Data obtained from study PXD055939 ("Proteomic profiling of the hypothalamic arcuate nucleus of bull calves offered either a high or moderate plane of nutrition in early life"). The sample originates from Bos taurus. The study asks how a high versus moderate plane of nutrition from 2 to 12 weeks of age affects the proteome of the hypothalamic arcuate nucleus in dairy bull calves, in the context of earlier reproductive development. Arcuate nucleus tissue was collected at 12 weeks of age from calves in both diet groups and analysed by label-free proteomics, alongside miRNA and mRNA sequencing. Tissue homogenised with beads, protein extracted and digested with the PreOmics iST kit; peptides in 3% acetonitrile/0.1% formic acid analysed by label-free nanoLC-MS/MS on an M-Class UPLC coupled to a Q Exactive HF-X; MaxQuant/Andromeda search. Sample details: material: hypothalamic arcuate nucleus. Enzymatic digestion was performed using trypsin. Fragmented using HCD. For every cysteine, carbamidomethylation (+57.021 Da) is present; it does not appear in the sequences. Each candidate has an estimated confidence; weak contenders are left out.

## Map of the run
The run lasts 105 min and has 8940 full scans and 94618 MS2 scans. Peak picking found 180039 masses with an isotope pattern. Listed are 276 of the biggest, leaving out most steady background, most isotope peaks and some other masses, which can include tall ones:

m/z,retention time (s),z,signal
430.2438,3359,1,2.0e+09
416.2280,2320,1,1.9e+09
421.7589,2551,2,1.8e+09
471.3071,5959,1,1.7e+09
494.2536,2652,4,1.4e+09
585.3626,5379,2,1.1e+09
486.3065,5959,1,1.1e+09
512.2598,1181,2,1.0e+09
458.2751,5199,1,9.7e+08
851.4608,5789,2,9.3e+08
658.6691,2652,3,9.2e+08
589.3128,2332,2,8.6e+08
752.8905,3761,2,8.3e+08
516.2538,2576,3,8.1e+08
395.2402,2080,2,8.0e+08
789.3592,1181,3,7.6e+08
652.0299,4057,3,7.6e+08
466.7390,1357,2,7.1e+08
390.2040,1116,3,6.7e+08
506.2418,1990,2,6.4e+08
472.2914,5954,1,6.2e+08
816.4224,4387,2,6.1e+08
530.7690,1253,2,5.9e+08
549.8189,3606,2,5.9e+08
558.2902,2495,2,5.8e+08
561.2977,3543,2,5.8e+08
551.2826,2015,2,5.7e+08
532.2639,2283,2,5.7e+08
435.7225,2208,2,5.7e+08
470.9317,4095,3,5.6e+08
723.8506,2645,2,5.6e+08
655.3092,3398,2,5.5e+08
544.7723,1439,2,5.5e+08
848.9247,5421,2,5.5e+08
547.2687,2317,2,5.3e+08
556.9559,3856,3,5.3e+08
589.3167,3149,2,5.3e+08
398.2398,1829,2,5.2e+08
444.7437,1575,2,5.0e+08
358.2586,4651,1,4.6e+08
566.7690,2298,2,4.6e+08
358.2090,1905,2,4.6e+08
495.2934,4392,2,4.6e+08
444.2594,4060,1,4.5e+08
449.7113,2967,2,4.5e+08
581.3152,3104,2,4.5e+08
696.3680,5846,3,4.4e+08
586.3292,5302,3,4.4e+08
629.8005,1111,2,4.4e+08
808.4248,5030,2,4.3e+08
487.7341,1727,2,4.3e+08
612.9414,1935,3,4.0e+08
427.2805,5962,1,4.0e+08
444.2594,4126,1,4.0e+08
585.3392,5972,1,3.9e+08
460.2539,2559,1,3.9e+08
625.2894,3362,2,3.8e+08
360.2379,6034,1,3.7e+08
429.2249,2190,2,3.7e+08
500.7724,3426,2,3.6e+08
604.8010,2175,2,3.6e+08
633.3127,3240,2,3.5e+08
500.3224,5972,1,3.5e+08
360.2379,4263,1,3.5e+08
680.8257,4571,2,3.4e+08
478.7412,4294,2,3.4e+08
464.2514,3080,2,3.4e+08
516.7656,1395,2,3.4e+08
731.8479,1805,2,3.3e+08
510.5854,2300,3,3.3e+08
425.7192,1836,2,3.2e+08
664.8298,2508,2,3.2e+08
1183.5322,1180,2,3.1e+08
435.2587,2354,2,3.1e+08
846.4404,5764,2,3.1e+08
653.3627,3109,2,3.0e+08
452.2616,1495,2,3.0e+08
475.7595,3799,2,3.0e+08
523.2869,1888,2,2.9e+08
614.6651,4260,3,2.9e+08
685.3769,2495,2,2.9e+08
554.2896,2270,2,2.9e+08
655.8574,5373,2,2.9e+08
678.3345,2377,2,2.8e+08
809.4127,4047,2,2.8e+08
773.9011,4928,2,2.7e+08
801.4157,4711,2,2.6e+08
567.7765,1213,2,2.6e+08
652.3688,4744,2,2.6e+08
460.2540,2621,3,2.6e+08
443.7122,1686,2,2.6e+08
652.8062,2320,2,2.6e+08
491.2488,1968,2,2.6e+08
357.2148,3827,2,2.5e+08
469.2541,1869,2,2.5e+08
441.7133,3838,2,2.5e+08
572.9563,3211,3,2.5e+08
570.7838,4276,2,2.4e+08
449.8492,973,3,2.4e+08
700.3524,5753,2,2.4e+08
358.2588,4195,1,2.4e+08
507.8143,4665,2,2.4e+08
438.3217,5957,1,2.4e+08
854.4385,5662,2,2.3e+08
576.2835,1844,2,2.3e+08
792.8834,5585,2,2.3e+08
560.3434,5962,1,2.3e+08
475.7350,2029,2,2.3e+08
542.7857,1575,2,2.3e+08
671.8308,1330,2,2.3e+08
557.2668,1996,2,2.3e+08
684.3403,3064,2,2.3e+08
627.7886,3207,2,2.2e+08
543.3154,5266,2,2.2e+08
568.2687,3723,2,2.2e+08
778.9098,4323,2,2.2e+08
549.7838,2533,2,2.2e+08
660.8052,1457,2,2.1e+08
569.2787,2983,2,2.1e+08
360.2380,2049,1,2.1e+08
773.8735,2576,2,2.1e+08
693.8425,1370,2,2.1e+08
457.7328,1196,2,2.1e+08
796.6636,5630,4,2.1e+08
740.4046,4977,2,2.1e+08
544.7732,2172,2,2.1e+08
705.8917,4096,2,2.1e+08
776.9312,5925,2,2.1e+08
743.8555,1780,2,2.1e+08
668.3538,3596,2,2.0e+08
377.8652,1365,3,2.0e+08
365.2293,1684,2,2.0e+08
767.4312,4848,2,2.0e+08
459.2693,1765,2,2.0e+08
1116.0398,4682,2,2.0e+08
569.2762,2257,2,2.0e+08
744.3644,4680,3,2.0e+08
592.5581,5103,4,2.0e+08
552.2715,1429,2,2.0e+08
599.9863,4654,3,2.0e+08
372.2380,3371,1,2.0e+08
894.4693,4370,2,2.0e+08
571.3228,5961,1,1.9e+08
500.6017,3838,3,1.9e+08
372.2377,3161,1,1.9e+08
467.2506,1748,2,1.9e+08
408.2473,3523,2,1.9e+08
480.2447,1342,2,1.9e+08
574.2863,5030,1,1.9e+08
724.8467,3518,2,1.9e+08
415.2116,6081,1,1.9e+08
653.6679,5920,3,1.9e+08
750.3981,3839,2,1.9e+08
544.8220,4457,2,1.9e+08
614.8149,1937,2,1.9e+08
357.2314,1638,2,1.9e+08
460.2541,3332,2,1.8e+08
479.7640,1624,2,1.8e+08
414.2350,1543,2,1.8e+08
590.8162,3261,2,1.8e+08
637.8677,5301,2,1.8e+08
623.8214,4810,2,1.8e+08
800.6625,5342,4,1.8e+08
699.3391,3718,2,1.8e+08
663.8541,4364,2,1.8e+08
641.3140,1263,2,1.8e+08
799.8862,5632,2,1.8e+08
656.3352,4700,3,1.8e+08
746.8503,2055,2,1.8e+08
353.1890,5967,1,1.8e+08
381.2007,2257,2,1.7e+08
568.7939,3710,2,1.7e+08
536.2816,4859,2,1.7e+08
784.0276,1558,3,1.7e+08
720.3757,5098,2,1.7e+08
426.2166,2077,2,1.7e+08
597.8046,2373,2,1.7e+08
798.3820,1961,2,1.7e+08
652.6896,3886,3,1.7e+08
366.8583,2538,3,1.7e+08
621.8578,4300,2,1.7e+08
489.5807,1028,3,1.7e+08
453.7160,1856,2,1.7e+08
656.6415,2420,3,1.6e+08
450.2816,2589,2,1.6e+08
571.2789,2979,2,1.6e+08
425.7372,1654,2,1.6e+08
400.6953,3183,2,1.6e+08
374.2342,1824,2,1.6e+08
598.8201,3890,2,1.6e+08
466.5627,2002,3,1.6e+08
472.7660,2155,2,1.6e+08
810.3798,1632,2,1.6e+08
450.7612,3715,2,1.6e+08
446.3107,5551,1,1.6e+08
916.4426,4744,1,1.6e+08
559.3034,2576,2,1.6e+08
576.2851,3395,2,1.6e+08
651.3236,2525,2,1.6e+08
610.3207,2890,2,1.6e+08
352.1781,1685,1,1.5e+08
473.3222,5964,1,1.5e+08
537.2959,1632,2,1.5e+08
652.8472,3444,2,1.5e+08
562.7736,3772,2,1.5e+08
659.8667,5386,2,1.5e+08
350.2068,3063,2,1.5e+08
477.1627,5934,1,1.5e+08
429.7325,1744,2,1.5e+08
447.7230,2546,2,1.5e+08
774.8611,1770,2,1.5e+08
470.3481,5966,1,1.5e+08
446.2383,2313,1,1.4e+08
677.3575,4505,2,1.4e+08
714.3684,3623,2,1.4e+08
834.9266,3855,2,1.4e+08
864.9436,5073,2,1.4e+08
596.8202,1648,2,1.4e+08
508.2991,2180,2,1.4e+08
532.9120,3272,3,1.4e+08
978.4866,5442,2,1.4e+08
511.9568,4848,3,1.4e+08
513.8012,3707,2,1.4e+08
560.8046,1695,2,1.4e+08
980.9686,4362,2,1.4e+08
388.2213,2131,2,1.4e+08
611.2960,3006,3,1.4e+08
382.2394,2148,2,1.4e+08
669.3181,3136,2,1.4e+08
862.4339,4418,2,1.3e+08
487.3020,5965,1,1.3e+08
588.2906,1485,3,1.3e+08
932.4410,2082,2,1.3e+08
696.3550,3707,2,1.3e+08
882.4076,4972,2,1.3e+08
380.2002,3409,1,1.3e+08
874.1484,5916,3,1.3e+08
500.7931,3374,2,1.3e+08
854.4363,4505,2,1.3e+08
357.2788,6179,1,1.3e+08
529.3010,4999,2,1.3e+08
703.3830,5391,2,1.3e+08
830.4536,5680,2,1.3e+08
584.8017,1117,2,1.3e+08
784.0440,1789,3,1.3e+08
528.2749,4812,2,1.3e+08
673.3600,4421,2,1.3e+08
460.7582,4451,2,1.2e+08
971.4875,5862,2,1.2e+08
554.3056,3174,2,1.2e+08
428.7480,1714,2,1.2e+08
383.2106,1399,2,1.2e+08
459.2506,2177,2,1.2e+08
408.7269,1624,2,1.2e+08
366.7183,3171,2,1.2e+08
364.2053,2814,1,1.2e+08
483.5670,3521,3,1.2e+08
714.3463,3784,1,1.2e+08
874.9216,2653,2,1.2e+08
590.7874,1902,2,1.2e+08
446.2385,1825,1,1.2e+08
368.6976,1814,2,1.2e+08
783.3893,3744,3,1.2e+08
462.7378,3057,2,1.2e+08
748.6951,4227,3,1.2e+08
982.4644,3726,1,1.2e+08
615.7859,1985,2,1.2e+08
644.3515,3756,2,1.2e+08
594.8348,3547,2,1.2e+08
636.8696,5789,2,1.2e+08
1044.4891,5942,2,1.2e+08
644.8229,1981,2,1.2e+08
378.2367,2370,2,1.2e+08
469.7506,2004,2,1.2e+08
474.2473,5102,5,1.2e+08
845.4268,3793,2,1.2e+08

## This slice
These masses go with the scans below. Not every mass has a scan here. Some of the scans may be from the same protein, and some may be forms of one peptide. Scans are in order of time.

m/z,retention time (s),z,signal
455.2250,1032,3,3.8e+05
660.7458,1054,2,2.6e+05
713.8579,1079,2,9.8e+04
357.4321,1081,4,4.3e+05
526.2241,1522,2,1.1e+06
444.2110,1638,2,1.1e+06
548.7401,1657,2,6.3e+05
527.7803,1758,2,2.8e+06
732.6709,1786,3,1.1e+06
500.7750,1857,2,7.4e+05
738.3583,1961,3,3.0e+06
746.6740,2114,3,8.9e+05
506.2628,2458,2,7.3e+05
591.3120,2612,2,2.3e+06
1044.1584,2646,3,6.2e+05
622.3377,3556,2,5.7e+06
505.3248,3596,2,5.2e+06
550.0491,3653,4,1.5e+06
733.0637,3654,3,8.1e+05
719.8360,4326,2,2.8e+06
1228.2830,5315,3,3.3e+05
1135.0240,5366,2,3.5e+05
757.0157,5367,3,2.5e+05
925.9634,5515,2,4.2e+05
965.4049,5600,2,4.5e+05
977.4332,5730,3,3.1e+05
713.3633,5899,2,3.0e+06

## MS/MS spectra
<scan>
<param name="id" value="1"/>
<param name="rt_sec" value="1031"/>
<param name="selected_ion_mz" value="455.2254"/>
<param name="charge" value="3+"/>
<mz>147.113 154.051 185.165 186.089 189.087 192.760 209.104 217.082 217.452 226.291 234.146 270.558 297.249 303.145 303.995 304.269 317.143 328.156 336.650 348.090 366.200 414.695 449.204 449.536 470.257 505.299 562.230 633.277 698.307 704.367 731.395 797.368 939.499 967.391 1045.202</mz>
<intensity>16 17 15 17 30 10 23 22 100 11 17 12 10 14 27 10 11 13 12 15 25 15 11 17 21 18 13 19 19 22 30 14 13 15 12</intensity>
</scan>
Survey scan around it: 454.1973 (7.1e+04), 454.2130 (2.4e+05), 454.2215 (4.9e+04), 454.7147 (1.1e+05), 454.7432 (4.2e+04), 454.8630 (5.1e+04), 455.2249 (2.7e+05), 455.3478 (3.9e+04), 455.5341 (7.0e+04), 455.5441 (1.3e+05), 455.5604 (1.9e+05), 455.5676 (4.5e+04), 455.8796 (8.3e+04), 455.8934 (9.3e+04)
Interpreted peaks: y1 at 147.113, a2 at 189.087, b2 at 217.082, y2 at 234.146, b6^2 at 317.143, y7^2 at 366.200, y9^2 at 470.257, y5 at 505.299, b5 at 562.230, b6 at 633.277, y7 at 731.395, y9 at 939.499
Sequence: SEAHHAPEASLSK - firm

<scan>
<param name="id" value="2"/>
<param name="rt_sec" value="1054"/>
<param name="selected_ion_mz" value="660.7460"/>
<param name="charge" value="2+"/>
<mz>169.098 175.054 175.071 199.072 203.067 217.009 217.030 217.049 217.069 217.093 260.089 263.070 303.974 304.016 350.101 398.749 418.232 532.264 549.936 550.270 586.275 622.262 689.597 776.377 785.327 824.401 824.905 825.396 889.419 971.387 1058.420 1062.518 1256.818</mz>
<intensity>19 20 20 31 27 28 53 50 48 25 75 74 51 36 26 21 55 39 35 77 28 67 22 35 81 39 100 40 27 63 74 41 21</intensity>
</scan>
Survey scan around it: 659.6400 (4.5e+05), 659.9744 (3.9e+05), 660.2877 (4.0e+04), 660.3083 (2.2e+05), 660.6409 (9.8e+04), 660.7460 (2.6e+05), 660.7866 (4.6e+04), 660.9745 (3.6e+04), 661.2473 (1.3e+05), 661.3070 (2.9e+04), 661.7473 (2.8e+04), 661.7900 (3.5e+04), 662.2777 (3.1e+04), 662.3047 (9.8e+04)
Interpreted peaks: b2-CH4SO at 199.072, int(DSG) at 260.089, b2 at 263.070, b3 at 350.101, y5 at 622.262, y6 at 785.327, y8 at 971.387, y9 at 1058.420
Sequence: M[Oxidation]DSGEYSCEAR - good

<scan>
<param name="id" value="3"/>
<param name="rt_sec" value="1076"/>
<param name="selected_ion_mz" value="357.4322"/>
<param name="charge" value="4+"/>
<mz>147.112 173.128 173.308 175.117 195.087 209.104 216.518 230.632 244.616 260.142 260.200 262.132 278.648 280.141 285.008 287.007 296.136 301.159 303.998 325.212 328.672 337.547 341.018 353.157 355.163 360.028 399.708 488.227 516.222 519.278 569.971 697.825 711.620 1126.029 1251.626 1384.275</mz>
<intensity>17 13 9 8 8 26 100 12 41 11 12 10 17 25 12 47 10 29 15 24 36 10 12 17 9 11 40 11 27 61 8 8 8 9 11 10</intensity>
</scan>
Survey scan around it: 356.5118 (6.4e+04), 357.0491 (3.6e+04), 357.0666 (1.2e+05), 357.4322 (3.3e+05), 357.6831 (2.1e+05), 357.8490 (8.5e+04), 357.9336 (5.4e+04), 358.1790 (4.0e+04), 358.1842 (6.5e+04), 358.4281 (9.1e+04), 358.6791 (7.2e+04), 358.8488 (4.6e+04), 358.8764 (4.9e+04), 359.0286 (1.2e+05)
Interpreted peaks: y1 at 147.112, y5^2 at 260.142, int(AAH) at 280.141, b3 at 296.136, y6^2 at 328.672, b4 at 353.157, y8^2 at 399.708, a5 at 488.227, b5 at 516.222, y5 at 519.278, y12-NH3 at 1251.626
Sequence: SAHGYIAAHPSSTK - firm

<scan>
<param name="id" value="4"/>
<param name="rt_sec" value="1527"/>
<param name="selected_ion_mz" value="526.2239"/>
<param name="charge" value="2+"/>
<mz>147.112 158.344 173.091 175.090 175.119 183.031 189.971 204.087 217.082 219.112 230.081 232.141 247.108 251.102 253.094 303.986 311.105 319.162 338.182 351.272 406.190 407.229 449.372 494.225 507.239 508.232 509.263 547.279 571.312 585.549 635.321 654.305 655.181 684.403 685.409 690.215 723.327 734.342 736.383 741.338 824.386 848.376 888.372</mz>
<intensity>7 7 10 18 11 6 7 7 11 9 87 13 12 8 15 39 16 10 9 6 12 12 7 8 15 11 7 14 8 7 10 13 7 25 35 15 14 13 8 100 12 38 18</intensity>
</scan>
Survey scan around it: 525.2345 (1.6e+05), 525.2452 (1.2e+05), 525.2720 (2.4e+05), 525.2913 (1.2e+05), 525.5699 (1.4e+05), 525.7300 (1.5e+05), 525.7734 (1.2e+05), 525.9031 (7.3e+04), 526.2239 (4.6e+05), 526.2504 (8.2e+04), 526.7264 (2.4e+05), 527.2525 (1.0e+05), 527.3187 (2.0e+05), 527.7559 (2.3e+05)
Interpreted peaks: y1 at 147.112, b2-CH4SO at 247.108, b2 at 311.105, y3 at 319.162, y4 at 406.190, precursor-CH4SO^2 at 494.225, y5 at 507.239, y6 at 654.305, y7-H2O at 723.327, y7 at 741.338, y8 at 888.372
Sequence: YM[Oxidation]SFTSGDK - firm

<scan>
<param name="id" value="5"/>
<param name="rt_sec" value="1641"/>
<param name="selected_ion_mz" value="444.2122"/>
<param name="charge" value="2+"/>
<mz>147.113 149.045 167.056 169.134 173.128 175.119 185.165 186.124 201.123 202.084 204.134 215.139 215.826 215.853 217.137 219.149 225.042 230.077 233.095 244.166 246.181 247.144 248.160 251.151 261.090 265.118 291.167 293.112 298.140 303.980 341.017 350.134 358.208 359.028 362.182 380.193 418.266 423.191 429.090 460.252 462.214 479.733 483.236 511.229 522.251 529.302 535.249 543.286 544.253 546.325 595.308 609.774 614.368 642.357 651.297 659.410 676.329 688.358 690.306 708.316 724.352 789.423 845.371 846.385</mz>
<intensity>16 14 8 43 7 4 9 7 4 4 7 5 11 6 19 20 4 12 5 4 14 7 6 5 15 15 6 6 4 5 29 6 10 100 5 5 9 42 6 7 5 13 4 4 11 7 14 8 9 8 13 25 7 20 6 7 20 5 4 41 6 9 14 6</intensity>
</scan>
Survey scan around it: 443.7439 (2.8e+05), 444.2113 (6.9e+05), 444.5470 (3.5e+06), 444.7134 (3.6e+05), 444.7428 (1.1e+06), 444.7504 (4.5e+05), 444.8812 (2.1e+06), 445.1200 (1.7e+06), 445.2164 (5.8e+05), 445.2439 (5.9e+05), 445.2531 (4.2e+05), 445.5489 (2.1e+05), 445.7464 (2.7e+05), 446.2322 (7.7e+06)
Interpreted peaks: y1 at 147.113, y2 at 246.181, a2 at 265.118, b2 at 293.112, y5 at 595.308, y6 at 724.352
Sequence: YEAYDVK - fair

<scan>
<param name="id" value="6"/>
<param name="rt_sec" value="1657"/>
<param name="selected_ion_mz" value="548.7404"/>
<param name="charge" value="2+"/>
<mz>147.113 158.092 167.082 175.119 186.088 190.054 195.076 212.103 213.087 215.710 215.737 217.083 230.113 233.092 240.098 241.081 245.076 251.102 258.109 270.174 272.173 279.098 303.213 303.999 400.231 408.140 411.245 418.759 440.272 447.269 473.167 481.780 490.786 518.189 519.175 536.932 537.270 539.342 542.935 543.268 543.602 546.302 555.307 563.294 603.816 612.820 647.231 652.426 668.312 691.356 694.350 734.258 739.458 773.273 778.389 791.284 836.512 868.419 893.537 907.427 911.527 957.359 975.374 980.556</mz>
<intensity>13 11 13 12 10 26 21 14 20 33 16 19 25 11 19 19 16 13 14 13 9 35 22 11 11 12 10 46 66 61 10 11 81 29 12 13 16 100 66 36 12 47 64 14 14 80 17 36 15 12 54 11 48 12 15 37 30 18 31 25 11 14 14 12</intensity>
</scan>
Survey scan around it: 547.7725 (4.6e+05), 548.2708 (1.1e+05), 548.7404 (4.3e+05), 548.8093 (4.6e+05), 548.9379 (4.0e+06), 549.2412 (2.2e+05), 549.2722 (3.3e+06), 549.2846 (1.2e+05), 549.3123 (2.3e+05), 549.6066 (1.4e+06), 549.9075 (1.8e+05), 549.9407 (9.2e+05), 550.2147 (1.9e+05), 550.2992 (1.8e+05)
Interpreted peaks: y1-NH3 at 158.092, y1 at 175.119, b1 at 190.054, y2 at 272.173, y4 at 400.231, y5 at 563.294, y7 at 691.356, y8 at 778.389, y9 at 907.427
Sequence: [Acetyl]-M[Oxidation]ESGAYGAPR - good
Likely co-fragmented peptide: QEYDESGPSIVHRK (3+), giving y1 at 147.113, b2 at 258.109, y2 at 303.213, y3 at 440.272, y4 at 539.342, y5 at 652.426, y6 at 739.458, y7 at 836.512, y8 at 893.537

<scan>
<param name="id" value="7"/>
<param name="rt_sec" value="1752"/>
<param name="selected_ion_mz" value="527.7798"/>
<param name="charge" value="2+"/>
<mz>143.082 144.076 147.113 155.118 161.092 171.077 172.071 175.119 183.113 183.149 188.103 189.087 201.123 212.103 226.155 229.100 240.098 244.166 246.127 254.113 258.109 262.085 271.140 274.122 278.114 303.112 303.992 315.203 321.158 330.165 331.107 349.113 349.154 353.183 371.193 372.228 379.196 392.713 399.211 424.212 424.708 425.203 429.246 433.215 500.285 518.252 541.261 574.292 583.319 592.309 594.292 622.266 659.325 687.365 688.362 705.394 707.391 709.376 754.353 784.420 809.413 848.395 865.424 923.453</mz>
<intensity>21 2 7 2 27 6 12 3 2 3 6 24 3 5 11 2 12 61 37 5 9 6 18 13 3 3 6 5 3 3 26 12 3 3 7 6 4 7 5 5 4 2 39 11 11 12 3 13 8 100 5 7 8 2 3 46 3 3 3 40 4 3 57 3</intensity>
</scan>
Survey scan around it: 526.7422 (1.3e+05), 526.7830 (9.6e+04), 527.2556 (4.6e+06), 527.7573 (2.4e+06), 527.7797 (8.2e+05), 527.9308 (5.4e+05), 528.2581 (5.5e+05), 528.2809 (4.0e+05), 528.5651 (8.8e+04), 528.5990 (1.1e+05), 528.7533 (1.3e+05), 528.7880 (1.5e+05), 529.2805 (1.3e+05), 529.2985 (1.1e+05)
Interpreted peaks: a2 at 144.076, y1 at 147.113, b2 at 172.071, y2-H2O at 226.155, y2 at 244.166, b3-NH3 at 254.113, b3 at 271.140, int(LSE) at 330.165, y7^2 at 392.713, int(PLSEN) at 541.261, y6 at 687.365, y7 at 784.420
Sequence: NGVPLSENPK - firm
Likely co-fragmented peptide: STCIYGGAPK (2+), giving b2 at 189.087, y3 at 315.203, y5 at 429.246, y6 at 592.309, y7 at 705.394, y8 at 865.424

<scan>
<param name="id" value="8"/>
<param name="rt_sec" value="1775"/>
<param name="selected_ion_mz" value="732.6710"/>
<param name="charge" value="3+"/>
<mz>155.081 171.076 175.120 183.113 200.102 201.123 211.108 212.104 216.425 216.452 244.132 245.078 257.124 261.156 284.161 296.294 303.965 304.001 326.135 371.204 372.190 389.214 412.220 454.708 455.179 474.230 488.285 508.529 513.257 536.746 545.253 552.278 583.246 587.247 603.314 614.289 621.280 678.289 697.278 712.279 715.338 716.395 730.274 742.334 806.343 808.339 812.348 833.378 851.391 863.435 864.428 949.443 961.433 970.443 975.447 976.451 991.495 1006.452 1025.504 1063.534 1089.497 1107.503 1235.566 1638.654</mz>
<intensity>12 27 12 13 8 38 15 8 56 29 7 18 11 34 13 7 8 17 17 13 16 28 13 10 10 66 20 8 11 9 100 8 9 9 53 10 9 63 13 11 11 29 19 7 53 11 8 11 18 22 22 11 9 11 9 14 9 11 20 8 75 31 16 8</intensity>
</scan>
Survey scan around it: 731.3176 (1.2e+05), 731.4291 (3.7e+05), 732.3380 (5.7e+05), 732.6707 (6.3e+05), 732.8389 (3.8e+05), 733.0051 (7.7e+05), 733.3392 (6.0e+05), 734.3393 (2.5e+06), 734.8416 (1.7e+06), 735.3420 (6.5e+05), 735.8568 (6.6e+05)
Interpreted peaks: y1 at 175.120, b3 at 200.102, b4 at 257.124, int(P[Oxidation]GL) at 284.161, int(P[Oxidation]GLQ) at 412.220, y4 at 474.230, y10-CH4SO^2 at 513.257, y10^2 at 545.253, y6-CH4SO at 614.289, y6 at 678.289, y7 at 806.343, b12 at 949.443, y20-H2O^2 at 961.433, y20^2 at 970.443, y9 at 976.451, b13 at 1006.452, y10-CH4SO at 1025.504, y10 at 1089.497, b14 at 1107.503
Sequence: GAAGPP[Oxidation]GPP[Oxidation]GSAGTP[Oxidation]GLQGM[Oxidation]P[Oxidation]GER - speculative

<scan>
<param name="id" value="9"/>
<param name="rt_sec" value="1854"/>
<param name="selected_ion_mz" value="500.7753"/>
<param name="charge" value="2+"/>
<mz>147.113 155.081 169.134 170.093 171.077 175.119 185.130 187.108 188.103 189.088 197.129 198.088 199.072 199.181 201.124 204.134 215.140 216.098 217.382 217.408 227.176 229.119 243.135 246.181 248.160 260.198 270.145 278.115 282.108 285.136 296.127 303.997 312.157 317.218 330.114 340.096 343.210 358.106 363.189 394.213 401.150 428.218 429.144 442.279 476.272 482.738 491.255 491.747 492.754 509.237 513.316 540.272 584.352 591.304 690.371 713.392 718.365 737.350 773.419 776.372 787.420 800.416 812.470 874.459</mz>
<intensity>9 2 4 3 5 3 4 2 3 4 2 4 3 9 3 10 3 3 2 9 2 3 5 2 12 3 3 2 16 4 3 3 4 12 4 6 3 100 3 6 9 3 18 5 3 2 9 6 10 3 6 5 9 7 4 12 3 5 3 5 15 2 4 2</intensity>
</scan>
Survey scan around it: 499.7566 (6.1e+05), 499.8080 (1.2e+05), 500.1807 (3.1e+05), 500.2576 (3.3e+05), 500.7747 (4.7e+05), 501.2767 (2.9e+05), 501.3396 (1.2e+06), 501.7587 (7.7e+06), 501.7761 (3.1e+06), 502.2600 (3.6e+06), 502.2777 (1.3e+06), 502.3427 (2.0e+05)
Interpreted peaks: b2-H2O at 171.077, y1 at 175.119, b2 at 189.088, b3-H2O at 270.145, y3 at 343.210, y4 at 442.279, y5 at 513.316, y6 at 584.352, y7 at 713.392, y8 at 812.470
Sequence: TSVEAAVAPR - good

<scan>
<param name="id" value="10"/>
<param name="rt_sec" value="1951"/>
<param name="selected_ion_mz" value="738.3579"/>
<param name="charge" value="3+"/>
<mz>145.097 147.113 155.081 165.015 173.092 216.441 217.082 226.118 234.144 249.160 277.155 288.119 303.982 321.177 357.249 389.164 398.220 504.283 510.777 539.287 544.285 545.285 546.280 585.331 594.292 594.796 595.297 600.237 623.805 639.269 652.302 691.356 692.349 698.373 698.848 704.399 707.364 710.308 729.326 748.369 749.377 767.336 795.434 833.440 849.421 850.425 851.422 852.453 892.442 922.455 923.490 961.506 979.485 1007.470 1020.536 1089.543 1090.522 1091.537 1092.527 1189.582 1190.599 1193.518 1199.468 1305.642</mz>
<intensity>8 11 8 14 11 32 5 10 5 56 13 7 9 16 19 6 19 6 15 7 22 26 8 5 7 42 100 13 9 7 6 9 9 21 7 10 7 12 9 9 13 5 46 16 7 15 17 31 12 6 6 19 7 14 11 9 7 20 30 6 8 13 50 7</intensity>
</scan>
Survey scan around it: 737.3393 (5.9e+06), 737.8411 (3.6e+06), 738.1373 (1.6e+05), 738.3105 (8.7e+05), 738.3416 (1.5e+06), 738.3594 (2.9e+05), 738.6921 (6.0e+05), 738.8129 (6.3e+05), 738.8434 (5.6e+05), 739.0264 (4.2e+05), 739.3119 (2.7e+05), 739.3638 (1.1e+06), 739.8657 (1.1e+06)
Interpreted peaks: y1 at 147.113, int(AGP) at 226.118, y8^2 at 398.220, y11^2 at 510.777, y12^2 at 539.287, y6 at 585.331, b8 at 639.269, y7 at 698.373, b9 at 710.308, b10 at 767.336, y8 at 795.434, y9 at 852.453, y10 at 923.490, y11 at 1020.536, b16 at 1193.518
Sequence: GEGGPP[Oxidation]GAAGPAGGSGPAGPP[Oxidation]GPQGVK - speculative

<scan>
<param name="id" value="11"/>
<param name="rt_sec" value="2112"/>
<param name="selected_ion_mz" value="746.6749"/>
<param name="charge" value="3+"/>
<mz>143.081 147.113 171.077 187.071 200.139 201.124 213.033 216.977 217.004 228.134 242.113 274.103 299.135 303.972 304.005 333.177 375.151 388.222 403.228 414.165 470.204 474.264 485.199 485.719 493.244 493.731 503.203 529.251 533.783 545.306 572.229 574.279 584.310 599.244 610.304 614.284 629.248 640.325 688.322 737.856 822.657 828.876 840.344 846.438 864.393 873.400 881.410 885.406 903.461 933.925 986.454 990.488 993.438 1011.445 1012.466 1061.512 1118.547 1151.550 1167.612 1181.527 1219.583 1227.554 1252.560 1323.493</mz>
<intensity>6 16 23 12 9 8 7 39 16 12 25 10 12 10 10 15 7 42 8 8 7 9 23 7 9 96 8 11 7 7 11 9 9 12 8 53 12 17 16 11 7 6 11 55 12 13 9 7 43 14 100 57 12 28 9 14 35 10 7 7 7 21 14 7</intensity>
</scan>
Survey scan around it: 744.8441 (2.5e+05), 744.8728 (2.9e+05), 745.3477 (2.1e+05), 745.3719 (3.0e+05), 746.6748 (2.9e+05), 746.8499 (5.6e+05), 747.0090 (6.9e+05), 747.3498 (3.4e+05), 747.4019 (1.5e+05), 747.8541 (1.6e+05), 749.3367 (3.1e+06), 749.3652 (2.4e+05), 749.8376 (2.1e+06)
Interpreted peaks: int(P[Oxidation]G-CO) at 143.081, y1 at 147.113, int(P[Oxidation]G) at 171.077, b2 at 187.071, y2-H2O at 200.139, y2-NH3 at 201.124, int(P[Oxidation]GA) at 242.113, int(P[Oxidation]GQ) at 299.135, y4 at 388.222, int(NGEP[Oxidation]) at 414.165, int(PP[Oxidation]GPAG) at 493.244, y10^2 at 493.731, y11^2 at 529.251, y6 at 574.279, int(P[Oxidation]GQNGE) at 599.244, y13^2 at 614.284, y7 at 688.322, y18^2 at 828.876, b10 at 864.393, y9 at 873.400, y19^2 at 885.406, y20^2 at 933.925, y10 at 986.454, b11-H2O at 993.438, b11 at 1011.445, b13 at 1181.527, y13 at 1227.554, b14 at 1252.560
Sequence: GEQGPP[Oxidation]GPAGFP[Oxidation]GAP[Oxidation]GQNGEP[Oxidation]GAK - fair

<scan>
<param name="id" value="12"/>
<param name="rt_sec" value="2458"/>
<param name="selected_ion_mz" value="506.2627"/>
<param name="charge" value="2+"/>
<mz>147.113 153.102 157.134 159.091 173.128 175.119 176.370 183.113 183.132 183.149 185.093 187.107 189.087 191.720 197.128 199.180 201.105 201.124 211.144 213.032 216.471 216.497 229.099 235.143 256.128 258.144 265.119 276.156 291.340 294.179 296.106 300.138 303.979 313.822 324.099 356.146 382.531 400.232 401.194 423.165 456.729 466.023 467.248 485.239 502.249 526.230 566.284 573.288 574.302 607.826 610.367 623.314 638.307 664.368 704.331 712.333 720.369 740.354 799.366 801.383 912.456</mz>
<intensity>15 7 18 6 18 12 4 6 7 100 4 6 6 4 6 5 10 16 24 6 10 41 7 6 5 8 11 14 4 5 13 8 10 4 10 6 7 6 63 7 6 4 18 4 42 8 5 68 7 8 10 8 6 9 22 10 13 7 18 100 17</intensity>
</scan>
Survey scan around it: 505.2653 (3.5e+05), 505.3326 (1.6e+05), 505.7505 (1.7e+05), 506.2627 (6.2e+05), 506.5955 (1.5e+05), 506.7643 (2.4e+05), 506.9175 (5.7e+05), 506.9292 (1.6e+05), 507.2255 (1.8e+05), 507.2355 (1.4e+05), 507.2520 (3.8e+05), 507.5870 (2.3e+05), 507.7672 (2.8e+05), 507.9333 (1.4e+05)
Interpreted peaks: y1 at 147.113, a2 at 183.149, int(PM-CO) at 201.105, b2 at 211.144, int(PM) at 229.099, y2-H2O at 258.144, y2 at 276.156, int(PMA) at 300.138, int(PEE) at 356.146, y7^2 at 401.194, y4 at 502.249, int(PMAPE) at 526.230, y5 at 573.288, y6 at 704.331, y7 at 801.383
Sequence: PLPMAPEEK - firm

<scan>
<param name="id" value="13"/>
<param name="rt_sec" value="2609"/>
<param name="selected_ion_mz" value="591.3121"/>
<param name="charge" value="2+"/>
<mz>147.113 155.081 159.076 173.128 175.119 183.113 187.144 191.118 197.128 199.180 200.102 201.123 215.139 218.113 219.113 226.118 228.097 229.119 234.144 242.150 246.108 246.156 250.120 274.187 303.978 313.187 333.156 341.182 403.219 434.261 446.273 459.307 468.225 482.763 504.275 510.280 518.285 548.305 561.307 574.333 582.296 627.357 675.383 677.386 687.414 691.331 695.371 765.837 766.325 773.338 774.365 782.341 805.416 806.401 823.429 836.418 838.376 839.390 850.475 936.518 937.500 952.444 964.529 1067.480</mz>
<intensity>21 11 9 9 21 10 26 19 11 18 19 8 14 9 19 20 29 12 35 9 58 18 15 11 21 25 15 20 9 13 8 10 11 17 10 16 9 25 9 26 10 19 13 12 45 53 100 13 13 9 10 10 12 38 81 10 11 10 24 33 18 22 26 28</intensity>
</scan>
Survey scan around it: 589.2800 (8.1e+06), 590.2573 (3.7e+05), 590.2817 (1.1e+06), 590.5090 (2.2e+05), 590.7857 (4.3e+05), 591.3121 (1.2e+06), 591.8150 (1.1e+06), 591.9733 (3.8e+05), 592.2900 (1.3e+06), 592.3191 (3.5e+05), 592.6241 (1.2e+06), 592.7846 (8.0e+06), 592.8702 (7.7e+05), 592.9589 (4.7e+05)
Interpreted peaks: y1 at 147.113, a3 at 218.113, b3-H2O at 228.097, y2 at 234.144, b3 at 246.108, b4-H2O at 341.182, y4 at 434.261, y9-H2O^2 at 510.280, y5 at 548.305, y6 at 695.371, y7-H2O at 805.416, y7-NH3 at 806.401, y7 at 823.429, y8 at 936.518
Sequence: SGTLQFNTVSK - firm

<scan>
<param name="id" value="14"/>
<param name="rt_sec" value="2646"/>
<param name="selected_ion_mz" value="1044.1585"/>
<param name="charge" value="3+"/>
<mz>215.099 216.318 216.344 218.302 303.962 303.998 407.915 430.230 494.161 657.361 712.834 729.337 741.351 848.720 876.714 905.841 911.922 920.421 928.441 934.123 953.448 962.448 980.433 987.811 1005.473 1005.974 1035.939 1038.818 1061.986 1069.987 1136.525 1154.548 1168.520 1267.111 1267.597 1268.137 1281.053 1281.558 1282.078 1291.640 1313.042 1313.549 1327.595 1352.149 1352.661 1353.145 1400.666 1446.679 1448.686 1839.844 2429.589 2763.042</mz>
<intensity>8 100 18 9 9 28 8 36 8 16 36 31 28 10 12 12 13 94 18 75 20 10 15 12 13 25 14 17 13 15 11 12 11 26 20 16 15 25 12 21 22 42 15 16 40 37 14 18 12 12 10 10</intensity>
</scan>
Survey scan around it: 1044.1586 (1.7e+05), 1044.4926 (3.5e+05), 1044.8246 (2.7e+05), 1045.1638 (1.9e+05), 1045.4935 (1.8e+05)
Interpreted peaks: y4 at 430.230, y14^2 at 712.834, y7 at 729.337, y15^2 at 741.351, y19-NH3^2 at 911.922, y19^2 at 920.421, y21^2 at 1005.473, y21^2 M+1 at 1005.974, y24^2 at 1154.548, y26^2 at 1267.111, b14 at 1291.640, y13 at 1327.595, y28^2 at 1352.149, y28^2 M+1 at 1352.661, y29^2 at 1400.666, y19 at 1839.844
Sequence: GDTGPP[Oxidation]GPQGLQGLP[Oxidation]GTSGPP[Oxidation]GENGKP[Oxidation]GEP[Oxidation]GP[Oxidation]K - speculative

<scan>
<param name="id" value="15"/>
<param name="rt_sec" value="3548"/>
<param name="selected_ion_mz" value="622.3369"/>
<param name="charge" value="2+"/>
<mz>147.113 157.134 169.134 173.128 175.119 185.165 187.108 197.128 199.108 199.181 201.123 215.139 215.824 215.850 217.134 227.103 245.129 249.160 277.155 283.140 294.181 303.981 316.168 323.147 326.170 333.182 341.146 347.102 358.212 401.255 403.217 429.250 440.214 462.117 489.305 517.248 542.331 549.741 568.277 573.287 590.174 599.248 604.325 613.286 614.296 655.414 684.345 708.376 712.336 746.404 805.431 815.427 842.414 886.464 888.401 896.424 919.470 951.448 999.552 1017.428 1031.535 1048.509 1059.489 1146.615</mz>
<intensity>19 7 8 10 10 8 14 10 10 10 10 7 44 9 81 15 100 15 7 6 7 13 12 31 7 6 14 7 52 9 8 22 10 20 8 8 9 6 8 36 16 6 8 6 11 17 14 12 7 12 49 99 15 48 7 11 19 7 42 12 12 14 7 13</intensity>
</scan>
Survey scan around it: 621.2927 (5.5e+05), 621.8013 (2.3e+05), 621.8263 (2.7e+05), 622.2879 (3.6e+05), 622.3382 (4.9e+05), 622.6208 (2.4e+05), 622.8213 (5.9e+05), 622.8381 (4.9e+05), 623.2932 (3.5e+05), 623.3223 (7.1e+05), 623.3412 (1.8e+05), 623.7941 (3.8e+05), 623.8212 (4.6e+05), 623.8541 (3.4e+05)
Interpreted peaks: y1 at 147.113, a2 at 217.134, b2 at 245.129, int(APN) at 283.140, b3 at 358.212, a4 at 401.255, b4 at 429.250, int(PNDL) at 440.214, y4 at 489.305, int(PNDLQ) at 568.277, y5 at 604.325, y7 at 815.427, y8 at 886.464, y9 at 999.552, y10 at 1146.615
Sequence: PFLAPNDLQTK - firm

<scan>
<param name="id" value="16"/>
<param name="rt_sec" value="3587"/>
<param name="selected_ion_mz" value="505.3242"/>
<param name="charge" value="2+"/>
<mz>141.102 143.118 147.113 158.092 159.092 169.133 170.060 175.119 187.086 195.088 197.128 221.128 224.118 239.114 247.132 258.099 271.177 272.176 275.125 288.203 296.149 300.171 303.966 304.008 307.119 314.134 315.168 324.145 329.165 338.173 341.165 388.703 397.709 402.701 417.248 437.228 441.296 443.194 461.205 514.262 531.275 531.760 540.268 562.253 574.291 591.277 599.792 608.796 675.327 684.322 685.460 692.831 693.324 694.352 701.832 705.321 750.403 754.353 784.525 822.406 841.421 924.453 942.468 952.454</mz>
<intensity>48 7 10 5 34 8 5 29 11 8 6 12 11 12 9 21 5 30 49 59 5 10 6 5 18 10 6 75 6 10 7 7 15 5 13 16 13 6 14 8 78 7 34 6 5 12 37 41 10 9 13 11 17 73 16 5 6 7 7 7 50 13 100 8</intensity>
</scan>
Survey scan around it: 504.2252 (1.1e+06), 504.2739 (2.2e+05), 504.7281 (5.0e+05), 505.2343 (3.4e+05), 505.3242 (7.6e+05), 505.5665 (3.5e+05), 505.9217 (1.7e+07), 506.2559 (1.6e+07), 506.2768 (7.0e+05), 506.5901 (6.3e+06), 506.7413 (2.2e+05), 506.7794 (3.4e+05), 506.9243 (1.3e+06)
Interpreted peaks: y1 at 147.113, y8^2 at 441.296, y6 at 685.460, y7 at 784.525
Sequence: AGPVQVLVVK - good

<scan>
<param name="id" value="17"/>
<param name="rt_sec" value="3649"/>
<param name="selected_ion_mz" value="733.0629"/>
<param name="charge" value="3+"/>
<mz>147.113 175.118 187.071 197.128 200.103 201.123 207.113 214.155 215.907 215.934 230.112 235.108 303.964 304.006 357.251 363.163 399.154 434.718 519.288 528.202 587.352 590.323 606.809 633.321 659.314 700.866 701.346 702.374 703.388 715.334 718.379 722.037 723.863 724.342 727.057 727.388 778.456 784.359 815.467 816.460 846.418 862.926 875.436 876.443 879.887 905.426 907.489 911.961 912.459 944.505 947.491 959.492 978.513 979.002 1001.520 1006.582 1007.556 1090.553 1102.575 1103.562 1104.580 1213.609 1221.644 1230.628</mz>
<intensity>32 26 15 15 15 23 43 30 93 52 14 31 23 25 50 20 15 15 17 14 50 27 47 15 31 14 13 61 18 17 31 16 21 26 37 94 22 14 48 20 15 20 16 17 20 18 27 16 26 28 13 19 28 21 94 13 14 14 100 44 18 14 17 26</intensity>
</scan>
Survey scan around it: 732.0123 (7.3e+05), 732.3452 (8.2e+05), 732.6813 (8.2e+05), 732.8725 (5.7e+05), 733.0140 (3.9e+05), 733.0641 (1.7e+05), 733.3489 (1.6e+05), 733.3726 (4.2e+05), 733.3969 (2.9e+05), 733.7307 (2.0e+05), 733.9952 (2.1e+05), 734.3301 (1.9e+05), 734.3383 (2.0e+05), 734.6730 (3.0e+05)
Interpreted peaks: y1 at 147.113, a2 at 214.155, y3 at 357.251, b12-H2O^2 at 701.346, precursor-H2O^3 at 727.057, precursor-NH3^3 at 727.388, y7 at 778.456, b7-NH3 at 846.418, b15-NH3^2 at 862.926, y8 at 907.489, b16-H2O^2 at 911.961, b16-NH3^2 at 912.459, b8-NH3 at 959.492, y17^2 at 978.513, y9 at 1006.582, y11 at 1221.644
Sequence: QINQEHLISQVEGHQVPLK - good
Likely co-fragmented peptide: YAQTGEIDGELLR (2+), giving y1 at 175.118, b2 at 235.108, b3 at 363.163, y5 at 587.352, y6 at 702.374, y8 at 944.505, y9 at 1001.520, y10 at 1102.575, y11 at 1230.628

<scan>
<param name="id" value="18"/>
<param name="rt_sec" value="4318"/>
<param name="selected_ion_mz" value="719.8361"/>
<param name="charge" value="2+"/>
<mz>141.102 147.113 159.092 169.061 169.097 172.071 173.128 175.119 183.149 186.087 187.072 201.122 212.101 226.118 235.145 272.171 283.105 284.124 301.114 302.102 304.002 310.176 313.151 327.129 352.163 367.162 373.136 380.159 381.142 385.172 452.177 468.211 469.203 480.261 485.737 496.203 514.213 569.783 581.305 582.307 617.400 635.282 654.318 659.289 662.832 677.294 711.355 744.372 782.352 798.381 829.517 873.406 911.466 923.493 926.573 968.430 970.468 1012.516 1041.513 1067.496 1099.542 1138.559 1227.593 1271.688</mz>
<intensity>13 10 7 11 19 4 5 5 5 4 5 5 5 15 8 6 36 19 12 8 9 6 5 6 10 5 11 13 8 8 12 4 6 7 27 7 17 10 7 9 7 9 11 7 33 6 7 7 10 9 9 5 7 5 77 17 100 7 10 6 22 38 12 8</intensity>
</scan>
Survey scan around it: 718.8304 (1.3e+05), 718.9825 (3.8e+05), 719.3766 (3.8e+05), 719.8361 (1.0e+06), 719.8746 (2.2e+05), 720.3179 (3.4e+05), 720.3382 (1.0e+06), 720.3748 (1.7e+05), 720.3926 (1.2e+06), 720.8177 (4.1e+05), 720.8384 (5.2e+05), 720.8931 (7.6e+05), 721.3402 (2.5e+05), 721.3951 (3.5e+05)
Interpreted peaks: int(PA-CO) at 141.102, y1 at 147.113, W immonium at 159.092, b2-H2O at 169.061, int(PA) at 169.097, int(GN) at 172.071, b2 at 187.072, b3-H2O at 283.105, b3 at 301.114, b4-H2O at 380.159, b4-NH3 at 381.142, b5-NH3 at 452.177, b5 at 469.203, y3 at 480.261, y7^2 at 485.737, y9^2 at 569.783, y4 at 581.305, b7-H2O at 677.294, y5 at 744.372, y7 at 970.468, y8 at 1041.513, y9 at 1138.559
Sequence: EGNPAPEYTWFK - firm
Likely co-fragmented peptide: IPQSTLSEFYPR (2+), giving y1 at 175.119, y2 at 272.171, y4 at 582.307, y6 at 798.381, y7 at 911.466, y8 at 1012.516, y9 at 1099.542

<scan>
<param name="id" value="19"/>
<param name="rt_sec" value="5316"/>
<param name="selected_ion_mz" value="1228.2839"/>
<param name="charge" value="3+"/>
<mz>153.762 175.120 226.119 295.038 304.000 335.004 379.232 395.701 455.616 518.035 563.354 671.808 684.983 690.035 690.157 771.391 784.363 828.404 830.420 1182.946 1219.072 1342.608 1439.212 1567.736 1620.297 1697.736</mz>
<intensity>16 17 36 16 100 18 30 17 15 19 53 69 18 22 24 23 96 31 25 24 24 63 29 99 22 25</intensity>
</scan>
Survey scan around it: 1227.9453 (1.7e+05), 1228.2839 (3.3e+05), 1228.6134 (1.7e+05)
Interpreted peaks: y1 at 175.120, int(PQ) at 226.119, int(PAPI) at 379.232, b6 at 563.354, y12^2 at 671.808, y7 at 771.391, y14^2 at 784.363, y12 at 1342.608, y14 at 1567.736
Sequence: IAPAPIPTDAEGLLQQQQLEPQPECQGPVEAEAR as its M+2 isotope - tentative

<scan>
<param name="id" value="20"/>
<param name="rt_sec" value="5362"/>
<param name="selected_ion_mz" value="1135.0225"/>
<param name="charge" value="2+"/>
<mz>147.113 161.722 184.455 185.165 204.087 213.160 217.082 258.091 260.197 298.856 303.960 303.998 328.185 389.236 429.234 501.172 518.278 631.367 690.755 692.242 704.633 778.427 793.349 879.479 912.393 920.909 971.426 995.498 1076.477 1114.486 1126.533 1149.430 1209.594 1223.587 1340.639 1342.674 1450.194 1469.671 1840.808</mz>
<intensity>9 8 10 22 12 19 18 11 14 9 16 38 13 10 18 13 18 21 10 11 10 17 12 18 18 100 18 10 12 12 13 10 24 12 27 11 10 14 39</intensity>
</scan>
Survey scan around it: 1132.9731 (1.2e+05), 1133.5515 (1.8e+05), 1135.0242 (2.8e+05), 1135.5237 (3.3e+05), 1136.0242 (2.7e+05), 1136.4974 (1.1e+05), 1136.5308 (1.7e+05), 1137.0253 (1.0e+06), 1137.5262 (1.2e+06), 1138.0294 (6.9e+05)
Interpreted peaks: y1 at 147.113, a2 at 185.165, b2 at 213.160, int(DT) at 217.082, int(PC) at 258.091, y2 at 260.197, b3 at 328.185, y3 at 389.236, b4 at 429.234, int(PCNE) at 501.172, y4 at 518.278, y5 at 631.367, y6 at 778.427, y7 at 879.479, b8-NH3 at 912.393, y15^2 at 920.909, y16^2 at 971.426, y10 at 1209.594, y11 at 1340.639, y12 at 1469.671, y15 at 1840.808
Sequence: IVDTPCNEMNTDTFLEEIK - firm

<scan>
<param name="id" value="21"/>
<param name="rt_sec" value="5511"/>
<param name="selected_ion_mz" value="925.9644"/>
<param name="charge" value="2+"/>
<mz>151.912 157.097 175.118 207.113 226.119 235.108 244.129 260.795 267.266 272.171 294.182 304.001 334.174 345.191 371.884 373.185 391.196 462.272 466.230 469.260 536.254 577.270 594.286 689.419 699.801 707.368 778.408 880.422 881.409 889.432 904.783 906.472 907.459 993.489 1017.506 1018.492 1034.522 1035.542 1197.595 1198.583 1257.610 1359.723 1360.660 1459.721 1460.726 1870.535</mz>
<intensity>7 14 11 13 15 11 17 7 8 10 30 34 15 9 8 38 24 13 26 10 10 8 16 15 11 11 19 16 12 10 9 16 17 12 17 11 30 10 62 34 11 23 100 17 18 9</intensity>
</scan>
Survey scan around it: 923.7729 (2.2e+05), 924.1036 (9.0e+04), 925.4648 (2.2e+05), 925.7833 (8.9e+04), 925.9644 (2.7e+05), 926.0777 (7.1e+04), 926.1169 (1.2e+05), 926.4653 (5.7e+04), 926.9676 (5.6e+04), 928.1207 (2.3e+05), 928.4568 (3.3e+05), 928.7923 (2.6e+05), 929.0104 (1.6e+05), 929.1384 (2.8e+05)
Interpreted peaks: b2 at 157.097, int(SF-CO) at 207.113, b3-H2O at 226.119, int(SF) at 235.108, b3 at 244.129, y2 at 294.182, int(VSF) at 334.174, b4-H2O at 373.185, b4 at 391.196, y4 at 466.230, y5-NH3 at 577.270, y5 at 594.286, y6 at 707.368, y7 at 778.408, y8-NH3 at 889.432, y8 at 906.472, y9-NH3 at 1017.506, y9 at 1034.522, y10 at 1197.595, y11 at 1360.660, y12 at 1459.721, y12 M+1 at 1460.726
Sequence: GVSFVYYQQALQGDFK as its M+1 isotope - firm

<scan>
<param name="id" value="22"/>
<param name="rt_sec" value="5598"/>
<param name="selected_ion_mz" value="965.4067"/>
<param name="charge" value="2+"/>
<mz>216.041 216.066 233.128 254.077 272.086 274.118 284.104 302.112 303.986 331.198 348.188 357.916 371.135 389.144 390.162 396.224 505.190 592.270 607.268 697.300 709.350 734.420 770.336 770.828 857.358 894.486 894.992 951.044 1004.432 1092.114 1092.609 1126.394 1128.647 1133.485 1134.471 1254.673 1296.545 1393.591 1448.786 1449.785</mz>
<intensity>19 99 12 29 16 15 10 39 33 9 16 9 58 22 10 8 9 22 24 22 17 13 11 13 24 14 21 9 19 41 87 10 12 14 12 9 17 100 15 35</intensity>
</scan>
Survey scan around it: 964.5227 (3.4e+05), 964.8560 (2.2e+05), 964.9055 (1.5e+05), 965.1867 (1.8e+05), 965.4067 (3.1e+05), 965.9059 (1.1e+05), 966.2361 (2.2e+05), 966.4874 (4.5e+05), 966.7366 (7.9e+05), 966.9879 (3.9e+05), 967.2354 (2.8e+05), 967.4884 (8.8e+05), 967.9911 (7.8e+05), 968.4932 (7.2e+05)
Interpreted peaks: a2 at 274.118, b2-H2O at 284.104, b2 at 302.112, y4 at 348.188, b3-H2O at 371.135, b3 at 389.144, y7 at 607.268, y13^2 at 697.300, y8 at 770.336, y14^2 at 770.828, y9 at 857.358, y10 at 1004.432, y11 at 1133.485, y12 at 1296.545, y13 at 1393.591
Sequence: DWSFPYEFSYGSDGGSK as its M+1 isotope - firm

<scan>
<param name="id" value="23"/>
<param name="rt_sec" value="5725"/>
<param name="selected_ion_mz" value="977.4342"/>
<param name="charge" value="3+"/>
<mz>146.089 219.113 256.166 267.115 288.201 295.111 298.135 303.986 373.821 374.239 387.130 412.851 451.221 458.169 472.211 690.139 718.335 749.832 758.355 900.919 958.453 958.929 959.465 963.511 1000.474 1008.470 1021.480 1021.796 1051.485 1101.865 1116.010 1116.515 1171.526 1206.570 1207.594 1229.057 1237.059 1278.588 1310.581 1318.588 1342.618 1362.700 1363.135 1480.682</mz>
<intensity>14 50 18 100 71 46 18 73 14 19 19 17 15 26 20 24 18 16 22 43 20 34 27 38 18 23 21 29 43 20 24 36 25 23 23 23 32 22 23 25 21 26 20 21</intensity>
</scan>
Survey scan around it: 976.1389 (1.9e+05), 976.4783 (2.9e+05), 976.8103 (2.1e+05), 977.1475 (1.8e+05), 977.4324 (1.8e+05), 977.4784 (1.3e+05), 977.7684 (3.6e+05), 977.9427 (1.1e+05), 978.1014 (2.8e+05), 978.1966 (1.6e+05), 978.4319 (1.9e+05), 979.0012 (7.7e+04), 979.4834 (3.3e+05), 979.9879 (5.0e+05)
Interpreted peaks: a2 at 267.115, b2 at 295.111, b3 at 458.169, y13-NH3^2 at 749.832, y13^2 at 758.355, y15^2 at 900.919, y16^2 at 958.453, y8 at 963.511, y18^2 at 1051.485, y19^2 at 1116.010, y19^2 M+1 at 1116.515, y20-NH3^2 at 1171.526, y10 at 1206.570, y21^2 at 1237.059, y22^2 at 1318.588
Sequence: YMYNQESVDWVGDHNEPLTGFSWR - good

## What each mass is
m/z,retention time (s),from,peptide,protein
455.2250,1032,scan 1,SEAHHAPEASLSK,CFI
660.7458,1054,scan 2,M[Oxidation]DSGEYSCEAR,JAM2
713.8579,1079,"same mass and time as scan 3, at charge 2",SAHGYIAAHPSSTK,PAK3
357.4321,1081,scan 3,SAHGYIAAHPSSTK,PAK3
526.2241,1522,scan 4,YM[Oxidation]SFTSGDK,PAK3
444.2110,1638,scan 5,YEAYDVK (uncertain),"COL3A1, if the peptide is right"
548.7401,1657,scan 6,[Acetyl]-M[Oxidation]ESGAYGAPR,SYNGR2
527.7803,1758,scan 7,NGVPLSENPK,JAM2
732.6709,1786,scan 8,GAAGPP[Oxidation]GPP[Oxidation]GSAGTP[Oxidation]GLQGM[Oxidation]P[Oxidation]GER (only a guess),"COL3A1, if the peptide is right"
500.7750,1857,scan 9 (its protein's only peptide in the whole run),TSVEAAVAPR,PPP1R3F (rests on one peptide)
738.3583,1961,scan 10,GEGGPP[Oxidation]GAAGPAGGSGPAGPP[Oxidation]GPQGVK (only a guess),"COL3A1, if the peptide is right"
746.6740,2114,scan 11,GEQGPP[Oxidation]GPAGFP[Oxidation]GAP[Oxidation]GQNGEP[Oxidation]GAK (uncertain),"COL3A1, if the peptide is right"
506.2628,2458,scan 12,PLPMAPEEK,PAK3
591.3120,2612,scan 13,SGTLQFNTVSK,JAM2
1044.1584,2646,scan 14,GDTGPP[Oxidation]GPQGLQGLP[Oxidation]GTSGPP[Oxidation]GENGKP[Oxidation]GEP[Oxidation]GP[Oxidation]K (only a guess),"COL3A1, if the peptide is right"
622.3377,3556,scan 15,PFLAPNDLQTK,ATL1
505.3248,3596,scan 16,AGPVQVLVVK,ATL1
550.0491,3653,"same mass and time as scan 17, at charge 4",QINQEHLISQVEGHQVPLK,TPRKB
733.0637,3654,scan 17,QINQEHLISQVEGHQVPLK,TPRKB
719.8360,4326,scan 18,EGNPAPEYTWFK,JAM2
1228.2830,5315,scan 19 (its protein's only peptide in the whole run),IAPAPIPTDAEGLLQQQQLEPQPECQGPVEAEAR as its M+2 isotope (uncertain),"PPP1R3F, if the peptide is right (rests on one peptide)"
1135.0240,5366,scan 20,IVDTPCNEMNTDTFLEEIK,NPEPL1
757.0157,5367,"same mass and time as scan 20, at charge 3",IVDTPCNEMNTDTFLEEIK,NPEPL1
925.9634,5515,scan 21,GVSFVYYQQALQGDFK as its M+1 isotope,JAM2
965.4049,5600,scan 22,DWSFPYEFSYGSDGGSK as its M+1 isotope,ATL1
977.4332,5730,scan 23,YMYNQESVDWVGDHNEPLTGFSWR,ATL1
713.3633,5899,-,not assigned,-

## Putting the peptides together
- Scans 2, 7, 13, 18 and 21: 5 peptides of Junctional adhesion molecule B (JAM2, A4IFI9). These scans cover residues 69-84, 159-180 and 196-217 of its 298 residues.
- Scans 3, 4 and 12: 3 peptides of Serine/threonine-protein kinase PAK 3 (PAK3, A0A3Q1LSY0). These scans cover residues 34-42 and 173-195 of its 580 residues.
- Scans 15, 16, 22 and 23: 4 peptides of Atlastin-1 (ATL1, Q58D72). These scans cover residues 32-41, 90-113, 218-234 and 380-390 of its 558 residues.